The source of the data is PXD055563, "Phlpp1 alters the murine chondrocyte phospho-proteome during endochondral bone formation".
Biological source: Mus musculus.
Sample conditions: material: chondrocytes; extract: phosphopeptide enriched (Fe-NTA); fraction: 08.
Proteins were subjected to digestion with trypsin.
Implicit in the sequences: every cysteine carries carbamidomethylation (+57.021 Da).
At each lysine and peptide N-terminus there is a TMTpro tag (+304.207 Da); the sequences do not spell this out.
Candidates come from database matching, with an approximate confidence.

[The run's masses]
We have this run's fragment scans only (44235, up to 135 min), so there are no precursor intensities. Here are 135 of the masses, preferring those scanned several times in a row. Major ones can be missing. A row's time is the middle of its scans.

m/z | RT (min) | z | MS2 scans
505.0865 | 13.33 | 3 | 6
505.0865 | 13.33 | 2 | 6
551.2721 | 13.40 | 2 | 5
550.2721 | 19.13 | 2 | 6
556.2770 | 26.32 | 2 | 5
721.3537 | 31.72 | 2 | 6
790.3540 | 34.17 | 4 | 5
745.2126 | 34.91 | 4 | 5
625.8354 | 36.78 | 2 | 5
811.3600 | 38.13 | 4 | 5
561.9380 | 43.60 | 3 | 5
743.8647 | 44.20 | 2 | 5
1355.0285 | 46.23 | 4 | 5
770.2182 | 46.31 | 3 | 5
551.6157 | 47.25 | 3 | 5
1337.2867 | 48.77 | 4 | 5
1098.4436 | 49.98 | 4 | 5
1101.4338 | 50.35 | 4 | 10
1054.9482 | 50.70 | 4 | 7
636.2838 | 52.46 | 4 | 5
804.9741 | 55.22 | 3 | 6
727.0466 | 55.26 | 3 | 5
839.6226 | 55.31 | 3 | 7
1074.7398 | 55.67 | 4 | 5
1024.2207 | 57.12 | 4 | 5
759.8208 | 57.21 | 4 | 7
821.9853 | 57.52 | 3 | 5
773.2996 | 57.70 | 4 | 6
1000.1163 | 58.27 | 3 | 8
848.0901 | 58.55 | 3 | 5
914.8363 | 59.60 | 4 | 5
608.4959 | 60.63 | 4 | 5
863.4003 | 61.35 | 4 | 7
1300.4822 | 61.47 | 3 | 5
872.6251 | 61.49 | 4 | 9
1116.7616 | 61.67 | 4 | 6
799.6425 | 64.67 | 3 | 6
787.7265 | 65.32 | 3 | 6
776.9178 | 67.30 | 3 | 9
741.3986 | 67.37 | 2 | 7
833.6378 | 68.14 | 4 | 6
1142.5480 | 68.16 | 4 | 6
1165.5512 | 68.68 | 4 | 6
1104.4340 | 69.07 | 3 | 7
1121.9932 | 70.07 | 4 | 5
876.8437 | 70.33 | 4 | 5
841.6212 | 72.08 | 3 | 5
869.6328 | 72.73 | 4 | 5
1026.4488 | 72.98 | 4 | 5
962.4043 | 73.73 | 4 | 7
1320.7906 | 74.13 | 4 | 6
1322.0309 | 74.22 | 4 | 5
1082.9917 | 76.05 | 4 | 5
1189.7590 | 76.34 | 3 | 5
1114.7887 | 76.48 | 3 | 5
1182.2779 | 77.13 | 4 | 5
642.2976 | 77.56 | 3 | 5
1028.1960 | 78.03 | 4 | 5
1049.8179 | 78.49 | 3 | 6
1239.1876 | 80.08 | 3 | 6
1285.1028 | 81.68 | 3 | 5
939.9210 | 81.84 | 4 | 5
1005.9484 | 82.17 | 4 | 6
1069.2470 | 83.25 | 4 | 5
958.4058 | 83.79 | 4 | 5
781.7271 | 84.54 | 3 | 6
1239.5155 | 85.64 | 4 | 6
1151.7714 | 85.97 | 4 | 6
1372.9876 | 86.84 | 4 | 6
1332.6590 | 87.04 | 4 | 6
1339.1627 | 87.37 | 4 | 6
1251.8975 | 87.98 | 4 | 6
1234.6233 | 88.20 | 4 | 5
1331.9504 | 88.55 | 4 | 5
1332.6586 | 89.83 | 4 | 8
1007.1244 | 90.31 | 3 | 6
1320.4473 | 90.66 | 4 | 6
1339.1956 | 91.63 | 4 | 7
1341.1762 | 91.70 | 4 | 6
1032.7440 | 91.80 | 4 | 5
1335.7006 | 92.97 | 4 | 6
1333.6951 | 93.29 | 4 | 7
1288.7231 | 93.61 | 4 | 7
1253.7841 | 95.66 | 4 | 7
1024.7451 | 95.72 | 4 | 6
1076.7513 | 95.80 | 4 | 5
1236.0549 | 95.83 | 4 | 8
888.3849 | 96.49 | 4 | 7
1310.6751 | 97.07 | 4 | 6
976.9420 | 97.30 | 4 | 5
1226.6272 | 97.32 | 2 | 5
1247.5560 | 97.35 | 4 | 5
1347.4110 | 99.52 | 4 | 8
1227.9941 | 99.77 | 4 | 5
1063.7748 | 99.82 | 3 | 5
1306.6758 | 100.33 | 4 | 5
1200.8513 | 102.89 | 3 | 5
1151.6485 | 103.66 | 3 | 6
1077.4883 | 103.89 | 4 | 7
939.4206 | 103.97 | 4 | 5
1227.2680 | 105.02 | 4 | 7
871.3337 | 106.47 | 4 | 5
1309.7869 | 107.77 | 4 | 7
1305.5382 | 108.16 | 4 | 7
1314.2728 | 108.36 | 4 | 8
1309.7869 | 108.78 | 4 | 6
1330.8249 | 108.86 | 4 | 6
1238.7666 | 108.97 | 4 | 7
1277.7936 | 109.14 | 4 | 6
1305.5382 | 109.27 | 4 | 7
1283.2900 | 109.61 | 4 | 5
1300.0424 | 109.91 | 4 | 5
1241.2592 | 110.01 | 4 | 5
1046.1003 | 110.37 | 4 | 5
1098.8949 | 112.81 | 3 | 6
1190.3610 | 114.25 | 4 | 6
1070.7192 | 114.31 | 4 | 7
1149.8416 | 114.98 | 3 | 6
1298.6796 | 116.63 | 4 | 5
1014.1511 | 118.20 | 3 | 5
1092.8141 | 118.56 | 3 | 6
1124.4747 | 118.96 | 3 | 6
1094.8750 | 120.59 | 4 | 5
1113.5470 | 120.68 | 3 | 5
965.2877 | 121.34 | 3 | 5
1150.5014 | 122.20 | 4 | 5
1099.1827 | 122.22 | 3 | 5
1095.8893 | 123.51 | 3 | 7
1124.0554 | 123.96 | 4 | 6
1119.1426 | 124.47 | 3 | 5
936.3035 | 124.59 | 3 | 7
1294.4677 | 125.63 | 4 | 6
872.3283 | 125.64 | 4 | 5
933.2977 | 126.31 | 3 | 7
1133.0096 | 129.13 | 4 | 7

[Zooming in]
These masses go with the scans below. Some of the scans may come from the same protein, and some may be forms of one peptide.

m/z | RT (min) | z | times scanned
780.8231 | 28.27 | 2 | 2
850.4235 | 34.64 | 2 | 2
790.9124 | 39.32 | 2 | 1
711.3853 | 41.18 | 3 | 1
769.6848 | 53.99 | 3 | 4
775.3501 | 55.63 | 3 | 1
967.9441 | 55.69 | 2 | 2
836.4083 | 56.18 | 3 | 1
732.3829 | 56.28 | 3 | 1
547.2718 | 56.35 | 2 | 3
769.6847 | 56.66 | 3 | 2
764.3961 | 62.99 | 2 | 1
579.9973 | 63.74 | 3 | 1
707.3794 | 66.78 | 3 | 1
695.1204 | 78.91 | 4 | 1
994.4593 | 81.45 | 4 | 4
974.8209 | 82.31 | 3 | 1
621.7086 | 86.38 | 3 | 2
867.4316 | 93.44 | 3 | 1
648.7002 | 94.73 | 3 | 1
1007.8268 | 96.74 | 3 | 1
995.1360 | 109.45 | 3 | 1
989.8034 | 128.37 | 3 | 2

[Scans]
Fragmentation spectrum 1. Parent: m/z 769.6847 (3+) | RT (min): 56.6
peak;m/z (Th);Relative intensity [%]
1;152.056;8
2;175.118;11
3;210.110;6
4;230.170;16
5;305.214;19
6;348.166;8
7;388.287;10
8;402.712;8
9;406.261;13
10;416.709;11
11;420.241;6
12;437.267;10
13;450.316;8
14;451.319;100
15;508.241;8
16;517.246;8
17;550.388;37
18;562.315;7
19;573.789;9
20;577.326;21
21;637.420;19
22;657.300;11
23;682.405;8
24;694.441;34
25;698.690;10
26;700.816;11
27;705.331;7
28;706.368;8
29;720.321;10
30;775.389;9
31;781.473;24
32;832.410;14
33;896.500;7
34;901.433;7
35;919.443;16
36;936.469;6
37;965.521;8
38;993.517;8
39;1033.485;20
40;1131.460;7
Candidates: {"TGNES(+79.97)GSNLS(+79.97)DSGSVK": "highly likely"}
Peak identities: whole tag 305.214; b1 406.261; y1 451.319; y2 550.388; b3 577.326; y3 637.420; y4 694.441; b4 706.368; b5-H3PO4 775.389; y5 781.473; b6-H3PO4 832.410; y6 896.500; b7-H3PO4 919.443; y7-H3PO4 965.521; b8-H3PO4 1033.485; b8 1131.460

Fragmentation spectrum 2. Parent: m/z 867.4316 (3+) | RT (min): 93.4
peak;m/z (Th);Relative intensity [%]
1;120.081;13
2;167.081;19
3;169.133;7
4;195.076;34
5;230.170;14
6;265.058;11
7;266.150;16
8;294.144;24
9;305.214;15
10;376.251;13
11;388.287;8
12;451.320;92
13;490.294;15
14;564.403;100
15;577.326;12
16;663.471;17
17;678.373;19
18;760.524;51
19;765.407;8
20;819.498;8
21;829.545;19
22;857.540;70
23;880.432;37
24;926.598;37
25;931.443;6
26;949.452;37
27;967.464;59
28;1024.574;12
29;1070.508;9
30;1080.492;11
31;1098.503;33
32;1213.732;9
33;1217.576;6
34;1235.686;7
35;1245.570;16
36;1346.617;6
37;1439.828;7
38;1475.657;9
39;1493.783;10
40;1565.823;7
Candidates: {"ANSTSDSMFTETPS(+79.97)PVLK": "almost certain"}
Peak identities: immonium F 120.081; int(PS(+79.97)) 265.058; whole tag 305.214; b1 376.251; y1 451.320; b2 490.294; y2 564.403; b3 577.326; y3 663.471; b4 678.373; y4 760.524; b5 765.407; y5-H3PO4 829.545; b6 880.432; y6-H3PO4 926.598; b7-H2O 949.452; b7 967.464; y6 1024.574; a8 1070.508; b8-H2O 1080.492; b8 1098.503; a9 1217.576; b9 1245.570; b10 1346.617; b11 1475.657

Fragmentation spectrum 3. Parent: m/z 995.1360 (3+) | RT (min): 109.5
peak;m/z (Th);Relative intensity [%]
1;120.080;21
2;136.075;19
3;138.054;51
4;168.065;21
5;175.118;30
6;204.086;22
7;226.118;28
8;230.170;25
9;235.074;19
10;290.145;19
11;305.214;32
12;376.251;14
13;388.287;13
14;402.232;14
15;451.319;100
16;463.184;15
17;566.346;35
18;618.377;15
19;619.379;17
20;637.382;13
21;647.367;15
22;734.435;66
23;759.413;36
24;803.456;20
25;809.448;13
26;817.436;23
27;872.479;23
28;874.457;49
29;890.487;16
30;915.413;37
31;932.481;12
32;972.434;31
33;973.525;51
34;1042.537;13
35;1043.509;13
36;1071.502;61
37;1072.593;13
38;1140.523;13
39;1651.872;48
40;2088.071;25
Candidates: {"SES(+79.97)GGLGVSM(+15.99)VEYVLSSS(+79.97)PADK": "about even", "S(+79.97)ESGGLGVSM(+15.99)VEYVLSSS(+79.97)PADK": "less likely"}
Peak identities (top candidate): immonium Y 136.075; int(SM(+15.99)) 235.074; whole tag 305.214; y5-H3PO4^2 402.232; y1 451.319; int(SM(+15.99)VE) 463.184; y2 566.346; y3 637.382; y4 734.435; y5-H3PO4 803.456; b6-H3PO4 817.436; b7-H3PO4 874.457; y6-H3PO4 890.487; b6 915.413; b7 972.434; b8-H3PO4 973.525; a8 1043.509; b8 1071.502; b9-H2O 1140.523

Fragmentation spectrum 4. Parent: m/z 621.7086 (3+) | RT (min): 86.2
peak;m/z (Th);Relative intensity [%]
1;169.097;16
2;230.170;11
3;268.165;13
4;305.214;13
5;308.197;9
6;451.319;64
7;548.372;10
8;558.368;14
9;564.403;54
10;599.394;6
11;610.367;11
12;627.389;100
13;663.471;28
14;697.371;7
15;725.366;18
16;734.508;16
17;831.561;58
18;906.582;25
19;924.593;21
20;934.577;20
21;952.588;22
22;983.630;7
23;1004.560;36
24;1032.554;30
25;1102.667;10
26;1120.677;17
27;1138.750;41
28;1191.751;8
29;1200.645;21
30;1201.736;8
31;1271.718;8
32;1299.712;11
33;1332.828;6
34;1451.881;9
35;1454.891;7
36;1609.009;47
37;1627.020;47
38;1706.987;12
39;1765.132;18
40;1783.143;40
Candidates: {"PRS(+79.97)PPLPAVIK": "almost certain"}
Peak identities: int(PA) 169.097; int(PAV) 268.165; whole tag 305.214; int(PPL) 308.197; y1 451.319; b2 558.368; y2 564.403; b3-H3PO4 627.389; y3 663.471; a3 697.371; b3 725.366; y4 734.508; y5 831.561; b6-H3PO4 934.577; a6 1004.560; b6 1032.554; b8-H3PO4 1102.667; y8 1138.750; b8 1200.645; b9-H3PO4 1201.736; a9 1271.718; b9 1299.712

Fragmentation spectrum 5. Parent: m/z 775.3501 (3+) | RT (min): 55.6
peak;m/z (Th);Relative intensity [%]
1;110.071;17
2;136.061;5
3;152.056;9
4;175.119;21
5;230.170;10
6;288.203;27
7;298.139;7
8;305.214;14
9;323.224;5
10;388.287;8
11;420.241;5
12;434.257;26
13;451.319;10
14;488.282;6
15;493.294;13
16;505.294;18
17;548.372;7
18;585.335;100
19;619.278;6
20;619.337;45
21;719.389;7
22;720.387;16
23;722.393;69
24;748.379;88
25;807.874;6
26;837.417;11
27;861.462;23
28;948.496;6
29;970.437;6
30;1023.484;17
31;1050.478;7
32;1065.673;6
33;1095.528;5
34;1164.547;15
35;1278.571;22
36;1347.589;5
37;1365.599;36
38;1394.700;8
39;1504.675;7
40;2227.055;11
Candidates: {"EANELSDS(+79.97)AGEDHPAELR": "almost certain"}
Peak identities: immonium H 110.071; y1 175.119; y2 288.203; int(PAE) 298.139; whole tag 305.214; b1 434.257; y4 488.282; b2 505.294; y5 585.335; b3 619.337; a4 720.387; y6 722.393; b4 748.379; y7 837.417; b5 861.462; b6 948.496; y9 1023.484; y12-H3PO4 1278.571; y13-H3PO4 1365.599; b12-H3PO4 1504.675

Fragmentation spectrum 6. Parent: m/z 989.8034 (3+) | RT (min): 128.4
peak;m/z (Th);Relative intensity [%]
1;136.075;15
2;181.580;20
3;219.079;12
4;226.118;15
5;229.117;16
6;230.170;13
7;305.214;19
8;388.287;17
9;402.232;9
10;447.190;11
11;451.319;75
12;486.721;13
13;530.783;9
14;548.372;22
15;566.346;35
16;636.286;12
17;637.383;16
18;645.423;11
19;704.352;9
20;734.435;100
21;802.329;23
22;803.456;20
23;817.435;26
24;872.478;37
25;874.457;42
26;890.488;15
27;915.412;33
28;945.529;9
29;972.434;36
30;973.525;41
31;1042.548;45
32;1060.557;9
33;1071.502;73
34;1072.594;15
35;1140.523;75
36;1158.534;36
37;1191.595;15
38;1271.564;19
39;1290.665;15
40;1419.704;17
Candidates: {"S(+79.97)ESGGLGVSMVEYVLSSS(+79.97)PADK": "about even", "SES(+79.97)GGLGVSMVEYVLSSS(+79.97)PADK": "about even"}
Peak identities (top candidate): immonium Y 136.075; int(SM) 219.079; int(VE) 229.117; whole tag 305.214; y5-H3PO4^2 402.232; int(SMVE) 447.190; y1 451.319; y2 566.346; y3 637.383; b5-H3PO4 704.352; y4 734.435; b5 802.329; y5-H3PO4 803.456; b6-H3PO4 817.435; b7-H3PO4 874.457; y6-H3PO4 890.488; b6 915.412; b7 972.434; b8-H3PO4 973.525; b9-H3PO4 1060.557; b8 1071.502; b9-H2O 1140.523; b9 1158.534; b10-H3PO4 1191.595; b10-H2O 1271.564; b11-H3PO4 1290.665; b12-H3PO4 1419.704

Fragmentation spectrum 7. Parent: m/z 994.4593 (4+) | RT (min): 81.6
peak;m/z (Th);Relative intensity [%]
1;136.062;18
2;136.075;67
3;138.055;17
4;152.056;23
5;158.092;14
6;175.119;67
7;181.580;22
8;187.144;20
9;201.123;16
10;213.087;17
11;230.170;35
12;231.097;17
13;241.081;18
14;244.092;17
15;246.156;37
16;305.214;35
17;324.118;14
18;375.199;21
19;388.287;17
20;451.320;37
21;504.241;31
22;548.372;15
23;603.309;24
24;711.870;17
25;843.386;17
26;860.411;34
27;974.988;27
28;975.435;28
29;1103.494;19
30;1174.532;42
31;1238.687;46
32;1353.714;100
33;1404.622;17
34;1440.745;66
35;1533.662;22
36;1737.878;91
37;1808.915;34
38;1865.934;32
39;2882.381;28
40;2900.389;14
Candidates: {"KQEEDDSLS(+79.97)DAGTYTIETEAQDQEVEEAR": "more likely than not", "KQEEDDS(+79.97)LSDAGTYTIETEAQDQEVEEAR": "less likely", "KQEEDDSLSDAGT(+79.97)YTIETEAQDQEVEEAR": "less likely"}
Peak identities (top candidate): immonium Y 136.075; y1-NH3 158.092; y1 175.119; int(SL) 201.123; int(ET-H2O) 213.087; int(ET) 231.097; int(QD) 244.092; y2 246.156; whole tag 305.214; y3 375.199; y4 504.241; y5 603.309; b7-H2O^2 711.870; y7-NH3 843.386; y7 860.411; y8 975.435; y9 1103.494; y10 1174.532; b5 1238.687; b6 1353.714; y12 1404.622; b7 1440.745; y13 1533.662; b10-H3PO4 1737.878; b11-H3PO4 1808.915; b12-H3PO4 1865.934

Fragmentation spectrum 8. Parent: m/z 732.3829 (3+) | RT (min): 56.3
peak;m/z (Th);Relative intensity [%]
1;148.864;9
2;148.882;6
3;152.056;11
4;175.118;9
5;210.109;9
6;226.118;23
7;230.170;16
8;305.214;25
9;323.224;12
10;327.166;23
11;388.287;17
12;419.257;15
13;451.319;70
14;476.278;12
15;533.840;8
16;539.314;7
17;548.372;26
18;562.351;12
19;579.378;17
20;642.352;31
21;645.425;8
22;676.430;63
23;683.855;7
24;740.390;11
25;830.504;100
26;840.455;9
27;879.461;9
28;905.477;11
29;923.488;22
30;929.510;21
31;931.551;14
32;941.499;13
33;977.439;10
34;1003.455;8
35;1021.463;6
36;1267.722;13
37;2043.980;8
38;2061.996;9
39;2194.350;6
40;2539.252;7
Candidates: {"NGPS(+79.97)PTTPQTPGPQK": "more likely than not", "NGPSPTT(+79.97)PQTPGPQK": "less likely", "NGPSPT(+79.97)TPQTPGPQK": "less likely"}
Peak identities (top candidate): int(PQ) 226.118; whole tag 305.214; int(TPQ) 327.166; b1 419.257; y1 451.319; b2 476.278; y2-NH3 562.351; y2 579.378; b4-H3PO4 642.352; y3 676.430; y5 830.504; b6-H3PO4 840.455; y6 931.551; b7-H3PO4 941.499; b7-H2O 1021.463

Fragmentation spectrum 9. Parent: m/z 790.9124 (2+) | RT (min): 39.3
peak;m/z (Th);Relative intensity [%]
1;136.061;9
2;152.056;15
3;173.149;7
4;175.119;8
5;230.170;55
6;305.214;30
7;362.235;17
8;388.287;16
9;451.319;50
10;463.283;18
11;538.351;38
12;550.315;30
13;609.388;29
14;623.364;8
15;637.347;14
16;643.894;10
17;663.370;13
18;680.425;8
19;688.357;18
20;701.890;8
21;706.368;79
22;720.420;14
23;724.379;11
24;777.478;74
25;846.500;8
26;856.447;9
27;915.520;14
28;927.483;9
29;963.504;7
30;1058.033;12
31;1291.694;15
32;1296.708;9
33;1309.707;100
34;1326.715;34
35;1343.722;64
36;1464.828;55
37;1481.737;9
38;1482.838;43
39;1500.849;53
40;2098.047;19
Candidates: {"GTSSS(+79.97)PAASK": "almost certain"}
Peak identities: whole tag 305.214; b1 362.235; y1 451.319; b2 463.283; y2 538.351; b3 550.315; y3 609.388; b4 637.347; y4 680.425; b5-H3PO4 706.368; y5 777.478; y6-H3PO4 846.500

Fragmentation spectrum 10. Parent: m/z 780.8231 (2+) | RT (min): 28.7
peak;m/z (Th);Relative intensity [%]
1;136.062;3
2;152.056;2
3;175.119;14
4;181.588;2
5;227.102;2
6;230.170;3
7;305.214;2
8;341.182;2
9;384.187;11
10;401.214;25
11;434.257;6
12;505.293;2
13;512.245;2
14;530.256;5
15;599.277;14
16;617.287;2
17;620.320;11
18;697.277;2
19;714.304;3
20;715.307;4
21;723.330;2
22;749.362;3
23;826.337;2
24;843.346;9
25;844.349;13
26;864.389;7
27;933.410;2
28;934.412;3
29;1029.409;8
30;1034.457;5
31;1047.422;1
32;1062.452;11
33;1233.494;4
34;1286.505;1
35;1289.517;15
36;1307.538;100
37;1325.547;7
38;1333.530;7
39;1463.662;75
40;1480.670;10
Candidates: {"EADEDS(+79.97)EPER": "almost certain"}
Peak identities: y1 175.119; whole tag 305.214; y3-NH3 384.187; y3 401.214; b1 434.257; b2 505.293; y4-H2O 512.245; y4 530.256; y5-H3PO4 599.277; b3 620.320; y6-H3PO4 714.304; b4 749.362; y7-H3PO4 843.346; b5 864.389; b6-H3PO4 933.410; y9-H3PO4 1029.409; b7-H3PO4 1062.452

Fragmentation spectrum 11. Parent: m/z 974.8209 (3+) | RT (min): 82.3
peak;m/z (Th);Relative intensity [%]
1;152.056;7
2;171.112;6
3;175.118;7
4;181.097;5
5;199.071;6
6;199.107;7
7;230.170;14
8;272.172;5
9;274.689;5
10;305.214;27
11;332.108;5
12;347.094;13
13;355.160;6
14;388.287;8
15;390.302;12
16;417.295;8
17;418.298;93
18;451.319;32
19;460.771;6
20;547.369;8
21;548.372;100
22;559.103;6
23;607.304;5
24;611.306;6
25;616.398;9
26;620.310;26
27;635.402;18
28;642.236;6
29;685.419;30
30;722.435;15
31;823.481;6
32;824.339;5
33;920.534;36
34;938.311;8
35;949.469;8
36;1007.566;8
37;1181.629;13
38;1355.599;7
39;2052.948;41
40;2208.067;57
Candidates: {"LPTS(+79.97)PSGSEDLSSVSSSPTSSPK": "highly likely"}
Peak identities: int(PT-CO) 171.112; int(PT-H2O) 181.097; int(PT) 199.107; y2^2 274.689; whole tag 305.214; int(SED) 332.108; a1 390.302; b1 418.298; y1 451.319; y6^2 460.771; y2 548.372; b3 616.398; y3 635.402; b4-H3PO4 685.419; y4 722.435; y5 823.481; y6 920.534; b6-H2O 949.469; y7 1007.566; y9 1181.629; b10 1355.599

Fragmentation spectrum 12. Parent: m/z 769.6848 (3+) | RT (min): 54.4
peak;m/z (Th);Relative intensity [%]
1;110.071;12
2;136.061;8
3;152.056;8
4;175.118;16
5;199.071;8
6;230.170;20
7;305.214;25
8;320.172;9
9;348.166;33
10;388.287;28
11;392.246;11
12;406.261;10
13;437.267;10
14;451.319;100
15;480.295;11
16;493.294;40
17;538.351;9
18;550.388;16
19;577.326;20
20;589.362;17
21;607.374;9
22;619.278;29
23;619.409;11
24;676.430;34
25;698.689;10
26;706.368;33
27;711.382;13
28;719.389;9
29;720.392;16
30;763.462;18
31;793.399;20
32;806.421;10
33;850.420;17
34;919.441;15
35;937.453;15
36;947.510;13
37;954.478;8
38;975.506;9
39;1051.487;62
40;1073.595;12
Same precursor as scan 1, but 2 min earlier. A modification may sit on another residue here, which would move the fragments between the two sites. Shared peaks include scan 1's b1, b3, b4, y1 and y2.
Candidates: {"TGNESGSNLS(+79.97)DSGS(+79.97)VK": "highly likely"}
Peak identities: whole tag 305.214; b1 406.261; y1 451.319; y2 550.388; b3 577.326; y3-H3PO4 619.409; y4-H3PO4 676.430; b4 706.368; y5-H3PO4 763.462; b5 793.399; b6 850.420; b7-H2O 919.441; b7 937.453; b8 1051.487

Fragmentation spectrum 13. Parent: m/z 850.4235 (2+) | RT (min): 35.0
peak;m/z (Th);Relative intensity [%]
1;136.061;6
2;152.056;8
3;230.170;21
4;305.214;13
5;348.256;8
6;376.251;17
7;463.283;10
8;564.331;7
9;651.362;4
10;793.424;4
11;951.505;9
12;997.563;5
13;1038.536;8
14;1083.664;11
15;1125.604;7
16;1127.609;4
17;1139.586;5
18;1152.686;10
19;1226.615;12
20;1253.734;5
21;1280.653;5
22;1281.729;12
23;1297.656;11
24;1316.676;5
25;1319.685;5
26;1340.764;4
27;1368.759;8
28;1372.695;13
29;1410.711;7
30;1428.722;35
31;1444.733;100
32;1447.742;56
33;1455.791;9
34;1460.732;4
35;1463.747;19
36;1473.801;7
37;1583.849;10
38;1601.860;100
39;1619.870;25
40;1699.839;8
Candidates: {"ASTSKS(+79.97)ESSQ": "about even", "ASTSKSES(+79.97)SQ": "less likely", "ASTSKSESS(+79.97)Q": "less likely"}
Peak identities (top candidate): whole tag 305.214; a1 348.256; b1 376.251; b2 463.283; b3 564.331; b4 651.362; y6-H3PO4 951.505; y7-H3PO4 1038.536; b5 1083.664; y8-H3PO4 1139.586; b6-H3PO4 1152.686; y9-H3PO4 1226.615; b7-H3PO4 1281.729; b8-H3PO4 1368.759; b9-H3PO4 1455.791; p 1699.839

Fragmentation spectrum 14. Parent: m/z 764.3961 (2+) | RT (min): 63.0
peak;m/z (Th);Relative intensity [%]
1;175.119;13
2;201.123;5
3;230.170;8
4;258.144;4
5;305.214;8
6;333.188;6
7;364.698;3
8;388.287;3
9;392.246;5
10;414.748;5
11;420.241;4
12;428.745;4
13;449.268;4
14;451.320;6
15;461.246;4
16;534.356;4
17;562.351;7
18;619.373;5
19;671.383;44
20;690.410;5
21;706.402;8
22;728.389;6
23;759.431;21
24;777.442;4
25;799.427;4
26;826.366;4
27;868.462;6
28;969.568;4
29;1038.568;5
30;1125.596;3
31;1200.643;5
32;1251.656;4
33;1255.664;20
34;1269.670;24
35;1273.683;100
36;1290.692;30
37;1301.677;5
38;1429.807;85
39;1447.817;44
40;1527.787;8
Candidates: {"SGLGAS(+79.97)PLQSAR": "almost certain"}
Peak identities: y1 175.119; whole tag 305.214; y3 333.188; b1 392.246; b2 449.268; y4 461.246; a3 534.356; b3 562.351; b4 619.373; y6 671.383; b5 690.410; b6-H3PO4 759.431; y9-H3PO4 868.462; b8-H3PO4 969.568; y11-H3PO4 1038.568; p 1527.787

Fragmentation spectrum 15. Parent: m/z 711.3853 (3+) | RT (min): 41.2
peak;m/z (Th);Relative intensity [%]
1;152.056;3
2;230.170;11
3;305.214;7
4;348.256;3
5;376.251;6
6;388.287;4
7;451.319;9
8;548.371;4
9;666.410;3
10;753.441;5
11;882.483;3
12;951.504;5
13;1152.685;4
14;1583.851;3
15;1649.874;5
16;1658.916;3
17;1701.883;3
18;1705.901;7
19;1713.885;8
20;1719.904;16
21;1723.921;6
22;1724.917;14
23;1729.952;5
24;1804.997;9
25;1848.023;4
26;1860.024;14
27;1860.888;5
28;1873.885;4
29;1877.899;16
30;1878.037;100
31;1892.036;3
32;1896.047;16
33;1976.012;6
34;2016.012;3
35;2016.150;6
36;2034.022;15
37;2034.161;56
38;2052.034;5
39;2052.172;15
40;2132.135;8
Candidates: {"ASTSKS(+79.97)ESSQK": "about even", "ASTS(+79.97)KSESSQK": "less likely", "AS(+79.97)TSKSESSQK": "less likely", "AST(+79.97)SKSESSQK": "less likely"}
Peak identities (top candidate): whole tag 305.214; a1 348.256; b1 376.251; y1 451.319; y3 666.410; y4 753.441; y5 882.483; y6-H3PO4 951.504; b6-H3PO4 1152.685; b10-H3PO4 1583.851; y10-H3PO4 1658.916; p 2132.135

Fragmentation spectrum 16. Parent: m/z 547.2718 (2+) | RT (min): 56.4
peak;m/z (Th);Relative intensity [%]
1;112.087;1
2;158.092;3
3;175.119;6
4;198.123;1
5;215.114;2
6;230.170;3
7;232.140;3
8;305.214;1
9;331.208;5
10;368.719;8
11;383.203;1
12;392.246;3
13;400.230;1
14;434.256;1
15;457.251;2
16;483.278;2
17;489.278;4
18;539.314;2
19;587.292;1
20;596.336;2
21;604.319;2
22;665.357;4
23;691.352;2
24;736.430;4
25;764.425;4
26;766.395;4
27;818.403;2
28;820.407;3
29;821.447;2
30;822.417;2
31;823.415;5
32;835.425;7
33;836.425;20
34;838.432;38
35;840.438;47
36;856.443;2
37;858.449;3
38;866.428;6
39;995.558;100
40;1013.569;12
Candidates: {"SFGS(+79.97)VGR": "highly likely"}
Peak identities: immonium R-NH3 112.087; y1-NH3 158.092; y1 175.119; y2-NH3 215.114; y2 232.140; whole tag 305.214; y3 331.208; b1 392.246; y4-H3PO4 400.230; y5-H3PO4 457.251; b2 539.314; b3 596.336; y6-H3PO4 604.319; b4-H3PO4 665.357; b5-H3PO4 764.425; b6-H3PO4 821.447

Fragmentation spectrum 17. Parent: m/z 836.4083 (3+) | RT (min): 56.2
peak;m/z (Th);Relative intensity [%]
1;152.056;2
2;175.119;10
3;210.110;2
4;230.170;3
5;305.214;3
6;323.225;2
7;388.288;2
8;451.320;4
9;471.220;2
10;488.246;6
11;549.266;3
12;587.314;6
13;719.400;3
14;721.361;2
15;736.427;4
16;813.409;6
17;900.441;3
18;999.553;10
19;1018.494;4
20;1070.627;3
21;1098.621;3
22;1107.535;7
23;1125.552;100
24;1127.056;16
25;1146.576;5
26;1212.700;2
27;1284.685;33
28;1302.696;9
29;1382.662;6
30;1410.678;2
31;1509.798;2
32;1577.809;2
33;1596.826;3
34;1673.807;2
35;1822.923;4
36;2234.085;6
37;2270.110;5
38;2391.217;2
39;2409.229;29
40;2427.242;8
Candidates: {"SSTRPPS(+79.97)VADPQSPEVPTDR": "highly likely"}
Peak identities: y1 175.119; whole tag 305.214; y4-NH3 471.220; y4 488.246; b7^2 549.266; y5 587.314; b4-NH3 719.400; b4 736.427; y7 813.409; y8 900.441; b7-H3PO4 999.553; b8-H3PO4 1098.621; y10-H2O 1107.535; y10 1125.552; b10-H3PO4 1284.685; b10 1382.662; y13 1410.678; b12-H3PO4 1509.798; b13-H3PO4 1596.826; y16-H3PO4 1673.807; b15-H3PO4 1822.923

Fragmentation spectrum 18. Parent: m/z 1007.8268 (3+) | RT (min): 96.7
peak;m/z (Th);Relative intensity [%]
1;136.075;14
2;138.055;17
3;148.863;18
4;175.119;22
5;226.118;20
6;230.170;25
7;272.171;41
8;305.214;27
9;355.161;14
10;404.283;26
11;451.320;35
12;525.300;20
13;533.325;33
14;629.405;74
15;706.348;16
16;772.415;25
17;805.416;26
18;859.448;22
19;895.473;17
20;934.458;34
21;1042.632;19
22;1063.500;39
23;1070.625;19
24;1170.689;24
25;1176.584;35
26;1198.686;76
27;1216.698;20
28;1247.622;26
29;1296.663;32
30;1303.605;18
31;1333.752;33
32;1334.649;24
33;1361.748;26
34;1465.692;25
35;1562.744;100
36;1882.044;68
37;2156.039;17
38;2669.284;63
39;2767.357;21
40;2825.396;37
Candidates: {"RVS(+79.97)PASSVQYPMSALEEVQTQSSR": "highly likely"}
Peak identities: immonium Y 136.075; y1 175.119; whole tag 305.214; b3-H3PO4 629.405; y6 706.348; y7 805.416; b5 895.473; y8 934.458; y9 1063.500; b8-H3PO4 1070.625; y10 1176.584; b9-H3PO4 1198.686; y11 1247.622; b9 1296.663; y12 1334.649; b10-H3PO4 1361.748; y13 1465.692; y14 1562.744

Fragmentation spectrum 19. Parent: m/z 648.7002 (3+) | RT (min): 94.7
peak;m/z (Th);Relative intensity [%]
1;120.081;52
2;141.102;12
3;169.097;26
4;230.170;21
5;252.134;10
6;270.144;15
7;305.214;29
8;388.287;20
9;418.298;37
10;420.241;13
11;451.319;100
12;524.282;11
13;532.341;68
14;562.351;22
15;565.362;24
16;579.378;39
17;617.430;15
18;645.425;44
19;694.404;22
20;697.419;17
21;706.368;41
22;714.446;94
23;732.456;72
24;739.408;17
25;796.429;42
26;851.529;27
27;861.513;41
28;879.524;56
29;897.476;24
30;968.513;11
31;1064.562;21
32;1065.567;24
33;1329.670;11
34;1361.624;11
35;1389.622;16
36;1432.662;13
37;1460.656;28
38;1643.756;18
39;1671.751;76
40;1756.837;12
Candidates: {"LNISFPATGCQK": "almost certain"}
Peak identities: immonium F 120.081; int(PA-CO) 141.102; int(PA) 169.097; int(PAT-H2O) 252.134; int(PAT) 270.144; whole tag 305.214; b1 418.298; y1 451.319; y7-H2O^2 524.282; b2 532.341; y2-NH3 562.351; y2 579.378; a3 617.430; b3 645.425; b4-H2O 714.446; b4 732.456; y3 739.408; y4 796.429; a5 851.529; b5-H2O 861.513; b5 879.524; y5 897.476; y6 968.513; y7 1065.567

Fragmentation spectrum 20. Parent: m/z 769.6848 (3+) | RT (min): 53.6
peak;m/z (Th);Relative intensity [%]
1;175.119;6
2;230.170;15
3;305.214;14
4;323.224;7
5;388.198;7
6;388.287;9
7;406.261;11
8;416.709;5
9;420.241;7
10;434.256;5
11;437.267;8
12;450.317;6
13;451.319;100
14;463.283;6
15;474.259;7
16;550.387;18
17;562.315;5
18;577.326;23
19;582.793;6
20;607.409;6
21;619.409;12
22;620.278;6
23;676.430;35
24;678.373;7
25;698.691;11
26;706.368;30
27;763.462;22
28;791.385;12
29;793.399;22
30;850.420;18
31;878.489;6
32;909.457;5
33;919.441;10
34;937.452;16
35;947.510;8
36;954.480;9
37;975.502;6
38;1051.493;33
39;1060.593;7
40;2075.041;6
The same precursor as scan 12. Shared peaks include scan 12's b3, b4, b5, b6, b7, b8, y1 and y2.
Candidates: {"TGNESGSNLS(+79.97)DSGS(+79.97)VK": "almost certain"}
Peak identities: whole tag 305.214; b1 406.261; y1 451.319; b2 463.283; y2 550.387; b3 577.326; y3-H3PO4 619.409; y4-H3PO4 676.430; a4 678.373; b4 706.368; y5-H3PO4 763.462; b5 793.399; b6 850.420; y6-H3PO4 878.489; a7 909.457; b7-H2O 919.441; b7 937.452; b8 1051.493

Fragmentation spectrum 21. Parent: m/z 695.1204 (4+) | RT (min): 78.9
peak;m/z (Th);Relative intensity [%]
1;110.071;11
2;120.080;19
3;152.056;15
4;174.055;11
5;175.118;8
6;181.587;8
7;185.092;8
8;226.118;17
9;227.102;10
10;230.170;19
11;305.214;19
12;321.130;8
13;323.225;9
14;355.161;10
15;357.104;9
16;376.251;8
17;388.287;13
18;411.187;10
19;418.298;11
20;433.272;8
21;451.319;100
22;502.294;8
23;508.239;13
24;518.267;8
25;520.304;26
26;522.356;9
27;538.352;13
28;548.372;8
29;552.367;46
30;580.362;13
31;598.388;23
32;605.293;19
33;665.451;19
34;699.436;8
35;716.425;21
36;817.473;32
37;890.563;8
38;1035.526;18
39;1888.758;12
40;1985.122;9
Candidates: {"GASPVTPSTT(+79.97)PPPPTDPQLTK": "about even", "GASPVTPS(+79.97)TTPPPPTDPQLTK": "less likely", "GASPVTPSTTPPPPT(+79.97)DPQLTK": "less likely", "GASPVTPST(+79.97)TPPPPTDPQLTK": "less likely"}
Peak identities (top candidate): int(SP) 185.092; int(PQ) 226.118; whole tag 305.214; int(PPTD) 411.187; b2 433.272; y1 451.319; b3-H2O 502.294; int(PPPTD) 508.239; b3 520.304; y2 552.367; int(PPPPTD) 605.293; y3 665.451; b5 716.425; b6 817.473; y5 890.563

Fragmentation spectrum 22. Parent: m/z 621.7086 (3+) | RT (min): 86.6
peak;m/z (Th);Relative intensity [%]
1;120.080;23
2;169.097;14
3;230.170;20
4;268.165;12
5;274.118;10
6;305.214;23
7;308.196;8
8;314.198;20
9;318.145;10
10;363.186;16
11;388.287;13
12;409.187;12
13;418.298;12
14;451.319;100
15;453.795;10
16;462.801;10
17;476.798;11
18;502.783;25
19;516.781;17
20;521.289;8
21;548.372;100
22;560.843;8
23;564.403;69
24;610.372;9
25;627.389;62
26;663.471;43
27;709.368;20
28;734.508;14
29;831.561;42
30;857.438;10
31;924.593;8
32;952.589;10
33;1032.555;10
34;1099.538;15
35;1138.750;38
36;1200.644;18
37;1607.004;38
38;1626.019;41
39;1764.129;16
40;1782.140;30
The same precursor as scan 4 and at about the same time. The peaks in common include scan 4's b6, b8, y1, y2, y3, y4, y5 and y8.
Candidates: {"PRS(+79.97)PPLPAVIK": "almost certain"}
Peak identities: int(PA) 169.097; int(PAV) 268.165; whole tag 305.214; int(PPL) 308.196; b3-H3PO4^2 314.198; b3^2 363.186; y1 451.319; b6^2 516.781; y2 564.403; b3-H3PO4 627.389; y3 663.471; y4 734.508; y5 831.561; b6 1032.555; y8 1138.750; b8 1200.644

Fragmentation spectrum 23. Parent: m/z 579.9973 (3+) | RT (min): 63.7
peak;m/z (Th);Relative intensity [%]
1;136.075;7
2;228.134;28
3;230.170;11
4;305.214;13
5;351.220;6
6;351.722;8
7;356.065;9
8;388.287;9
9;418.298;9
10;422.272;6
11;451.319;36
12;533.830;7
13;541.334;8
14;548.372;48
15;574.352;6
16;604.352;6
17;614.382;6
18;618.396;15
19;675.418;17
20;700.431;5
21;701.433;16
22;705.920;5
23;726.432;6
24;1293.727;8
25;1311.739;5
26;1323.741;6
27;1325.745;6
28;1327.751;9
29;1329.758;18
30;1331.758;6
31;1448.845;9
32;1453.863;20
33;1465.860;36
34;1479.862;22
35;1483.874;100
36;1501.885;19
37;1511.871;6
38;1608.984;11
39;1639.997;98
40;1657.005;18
Candidates: {"LSS(+79.97)LRASTSK": "about even", "LS(+79.97)SLRASTSK": "about even"}
Peak identities (top candidate): whole tag 305.214; b1 418.298; b5-H3PO4^2 422.272; y1 451.319; y7^2 533.830; b3-H3PO4 574.352; y4 726.432

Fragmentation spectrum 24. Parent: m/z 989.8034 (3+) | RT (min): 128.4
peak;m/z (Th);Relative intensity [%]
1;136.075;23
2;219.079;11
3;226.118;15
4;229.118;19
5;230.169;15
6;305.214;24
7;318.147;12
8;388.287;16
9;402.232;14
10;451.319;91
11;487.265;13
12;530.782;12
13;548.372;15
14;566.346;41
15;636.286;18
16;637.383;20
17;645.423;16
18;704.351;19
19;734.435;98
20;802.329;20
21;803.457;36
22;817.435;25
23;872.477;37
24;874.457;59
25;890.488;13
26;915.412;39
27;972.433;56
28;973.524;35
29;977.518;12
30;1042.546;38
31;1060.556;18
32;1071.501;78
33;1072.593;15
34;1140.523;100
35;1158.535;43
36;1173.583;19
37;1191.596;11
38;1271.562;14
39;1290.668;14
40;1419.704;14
Candidates: {"SES(+79.97)GGLGVSMVEYVLSSS(+79.97)PADK": "about even", "S(+79.97)ESGGLGVSMVEYVLSSS(+79.97)PADK": "about even"}
Peak identities (top candidate): immonium Y 136.075; int(SM) 219.079; int(VE) 229.118; whole tag 305.214; int(VSM) 318.147; y5-H3PO4^2 402.232; y1 451.319; y2 566.346; y3 637.383; b5-H3PO4 704.351; y4 734.435; b5 802.329; y5-H3PO4 803.457; b6-H3PO4 817.435; b7-H3PO4 874.457; y6-H3PO4 890.488; b6 915.412; b7 972.433; b8-H3PO4 973.524; y7-H3PO4 977.518; b9-H3PO4 1060.556; b8 1071.501; b9-H2O 1140.523; b9 1158.535; b10-H3PO4 1191.596; b10-H2O 1271.562; b11-H3PO4 1290.668; b12-H3PO4 1419.704

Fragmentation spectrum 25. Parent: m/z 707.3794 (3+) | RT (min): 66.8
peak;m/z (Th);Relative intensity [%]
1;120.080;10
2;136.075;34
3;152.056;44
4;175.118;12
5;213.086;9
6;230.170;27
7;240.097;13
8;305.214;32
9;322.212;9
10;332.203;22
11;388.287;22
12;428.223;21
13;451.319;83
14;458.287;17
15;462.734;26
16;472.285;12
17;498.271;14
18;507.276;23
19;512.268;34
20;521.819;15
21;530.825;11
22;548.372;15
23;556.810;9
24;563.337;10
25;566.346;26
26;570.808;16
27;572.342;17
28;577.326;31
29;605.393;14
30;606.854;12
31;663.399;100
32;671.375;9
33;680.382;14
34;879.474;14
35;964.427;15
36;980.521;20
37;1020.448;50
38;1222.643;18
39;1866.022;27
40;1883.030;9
Candidates: {"RS(+79.97)LNSVVTSEPDK": "almost certain"}
Peak identities: int(PD) 213.086; whole tag 305.214; b3-H3PO4^2 322.212; y3^2 332.203; b4^2 428.223; y1 451.319; b5-H2O^2 462.734; b6-H3PO4^2 472.285; b6-H2O^2 512.268; b7-H3PO4^2 521.819; y2 566.346; b7^2 570.808; b8-H3PO4^2 572.342; y3 663.399; b10-H3PO4^2 680.382; y5 879.474; y6 980.521

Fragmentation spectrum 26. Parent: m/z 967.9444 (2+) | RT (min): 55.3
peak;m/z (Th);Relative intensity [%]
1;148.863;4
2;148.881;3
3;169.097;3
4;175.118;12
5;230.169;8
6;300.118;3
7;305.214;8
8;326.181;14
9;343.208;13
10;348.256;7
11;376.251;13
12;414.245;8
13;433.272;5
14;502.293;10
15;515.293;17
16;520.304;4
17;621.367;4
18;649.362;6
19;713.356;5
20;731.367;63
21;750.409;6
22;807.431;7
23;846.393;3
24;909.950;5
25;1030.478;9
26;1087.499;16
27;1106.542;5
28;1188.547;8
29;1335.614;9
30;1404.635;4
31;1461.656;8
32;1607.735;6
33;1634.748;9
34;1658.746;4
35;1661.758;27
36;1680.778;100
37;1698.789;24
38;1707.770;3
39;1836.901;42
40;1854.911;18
Candidates: {"AGS(+79.97)FTGPSDSETAPAR": "almost certain"}
Peak identities: int(AP) 169.097; y1 175.118; int(PSD) 300.118; whole tag 305.214; y3-NH3 326.181; y3 343.208; a1 348.256; b1 376.251; y4 414.245; b2 433.272; b3-H3PO4 502.293; y5 515.293; b4-H3PO4 649.362; y7-H2O 713.356; y7 731.367; b5-H3PO4 750.409; b6-H3PO4 807.431; y8 846.393; y10 1030.478; y11 1087.499; b9-H3PO4 1106.542; y12 1188.547; y13 1335.614; y14-H3PO4 1404.635; y15-H3PO4 1461.656

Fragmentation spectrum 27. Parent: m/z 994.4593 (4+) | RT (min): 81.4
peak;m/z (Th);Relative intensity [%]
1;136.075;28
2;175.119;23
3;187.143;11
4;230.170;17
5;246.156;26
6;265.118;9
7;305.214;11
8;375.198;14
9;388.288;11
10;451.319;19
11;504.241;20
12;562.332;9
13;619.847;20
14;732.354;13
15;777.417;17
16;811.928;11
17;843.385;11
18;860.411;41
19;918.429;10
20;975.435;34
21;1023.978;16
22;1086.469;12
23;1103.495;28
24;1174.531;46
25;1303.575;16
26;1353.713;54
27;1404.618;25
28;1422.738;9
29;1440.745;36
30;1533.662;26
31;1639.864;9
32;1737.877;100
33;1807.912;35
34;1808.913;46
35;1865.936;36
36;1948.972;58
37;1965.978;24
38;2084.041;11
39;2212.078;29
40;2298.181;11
Candidates: {"KQEEDDSLS(+79.97)DAGTYTIETEAQDQEVEEAR": "highly likely"}
Peak identities: immonium Y 136.075; y1 175.119; y2 246.156; int(TY) 265.118; whole tag 305.214; y3 375.198; y4 504.241; b4^2 562.332; b5^2 619.847; y6 732.354; b8^2 777.417; b9-H3PO4^2 811.928; y7-NH3 843.385; y7 860.411; b10^2 918.429; y8 975.435; b13-H2O^2 1023.978; y9-NH3 1086.469; y9 1103.495; y10 1174.531; y11 1303.575; b6 1353.713; y12 1404.618; b7-H2O 1422.738; b7 1440.745; y13 1533.662; b10-H3PO4 1737.877; b11-H3PO4 1808.913; b12-H3PO4 1865.936

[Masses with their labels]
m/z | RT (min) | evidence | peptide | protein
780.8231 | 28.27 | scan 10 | EADEDS(+79.97)EPER | Usp39
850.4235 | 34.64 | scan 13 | ASTSKS(+79.97)ESSQ (site uncertain) | Rps6
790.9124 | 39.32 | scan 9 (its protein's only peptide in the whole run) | GTSSS(+79.97)PAASK | Dtx3l (rests on one peptide)
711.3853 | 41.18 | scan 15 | ASTSKS(+79.97)ESSQK (site uncertain) | Rps6
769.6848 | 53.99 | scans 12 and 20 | TGNESGSNLS(+79.97)DSGS(+79.97)VK | Clip2
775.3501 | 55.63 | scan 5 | EANELSDS(+79.97)AGEDHPAELR | Morc2a
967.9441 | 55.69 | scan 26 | AGS(+79.97)FTGPSDSETAPAR | Cep170b
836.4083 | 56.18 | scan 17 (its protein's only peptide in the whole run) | SSTRPPS(+79.97)VADPQSPEVPTDR | Wbp1l (rests on one peptide)
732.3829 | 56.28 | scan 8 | NGPS(+79.97)PTTPQTPGPQK (site uncertain) | Cep170b
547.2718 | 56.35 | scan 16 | SFGS(+79.97)VGR | Cep170b
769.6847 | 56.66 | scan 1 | TGNES(+79.97)GSNLS(+79.97)DSGSVK | Clip2
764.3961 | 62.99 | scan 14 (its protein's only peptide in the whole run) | SGLGAS(+79.97)PLQSAR | Ampd2 (rests on one peptide)
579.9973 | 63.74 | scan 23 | LSS(+79.97)LRASTSK (site uncertain) | Rps6
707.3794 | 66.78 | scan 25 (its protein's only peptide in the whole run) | RS(+79.97)LNSVVTSEPDK | Atp7a (rests on one peptide)
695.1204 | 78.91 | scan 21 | GASPVTPSTT(+79.97)PPPPTDPQLTK (site uncertain) | Cep170b
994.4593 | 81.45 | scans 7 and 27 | KQEEDDSLS(+79.97)DAGTYTIETEAQDQEVEEAR | Cep170b
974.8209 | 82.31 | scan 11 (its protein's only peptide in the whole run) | LPTS(+79.97)PSGSEDLSSVSSSPTSSPK | Kansl3 (rests on one peptide)
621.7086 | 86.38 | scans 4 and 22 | PRS(+79.97)PPLPAVIK | Morc2a
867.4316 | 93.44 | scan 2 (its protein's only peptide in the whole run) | ANSTSDSMFTETPS(+79.97)PVLK | Cdc42ep3 (rests on one peptide)
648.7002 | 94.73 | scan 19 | LNISFPATGCQK | Rps6
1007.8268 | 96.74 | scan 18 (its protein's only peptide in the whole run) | RVS(+79.97)PASSVQYPMSALEEVQTQSSR | Tasor2 (rests on one peptide)
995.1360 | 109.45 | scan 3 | SES(+79.97)GGLGVSM(+15.99)VEYVLSSS(+79.97)PADK (site uncertain) | Pum2
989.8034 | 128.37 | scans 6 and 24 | SES(+79.97)GGLGVSMVEYVLSSS(+79.97)PADK (site uncertain) | Pum2

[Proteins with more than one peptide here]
- Scans 4, 5 and 22: 2 peptides of ATPase MORC2A (Morc2a, Q69ZX6). These scans cover residues 612-622 and 770-787 of its 1030 residues.
- Scans 7, 8, 16, 21, 26 and 27: 5 peptides of Centrosomal protein of 170 kDa protein B (Cep170b, Q80U49). These scans cover residues 487-493, 532-552, 555-583, 962-976 and 1164-1179 of its 1574 residues.
- Scans 13, 15, 19 and 23: 4 peptides of Small ribosomal subunit protein eS6 (Rps6, P62754). These scans cover residues 3-14 and 234-249 of its 249 residues.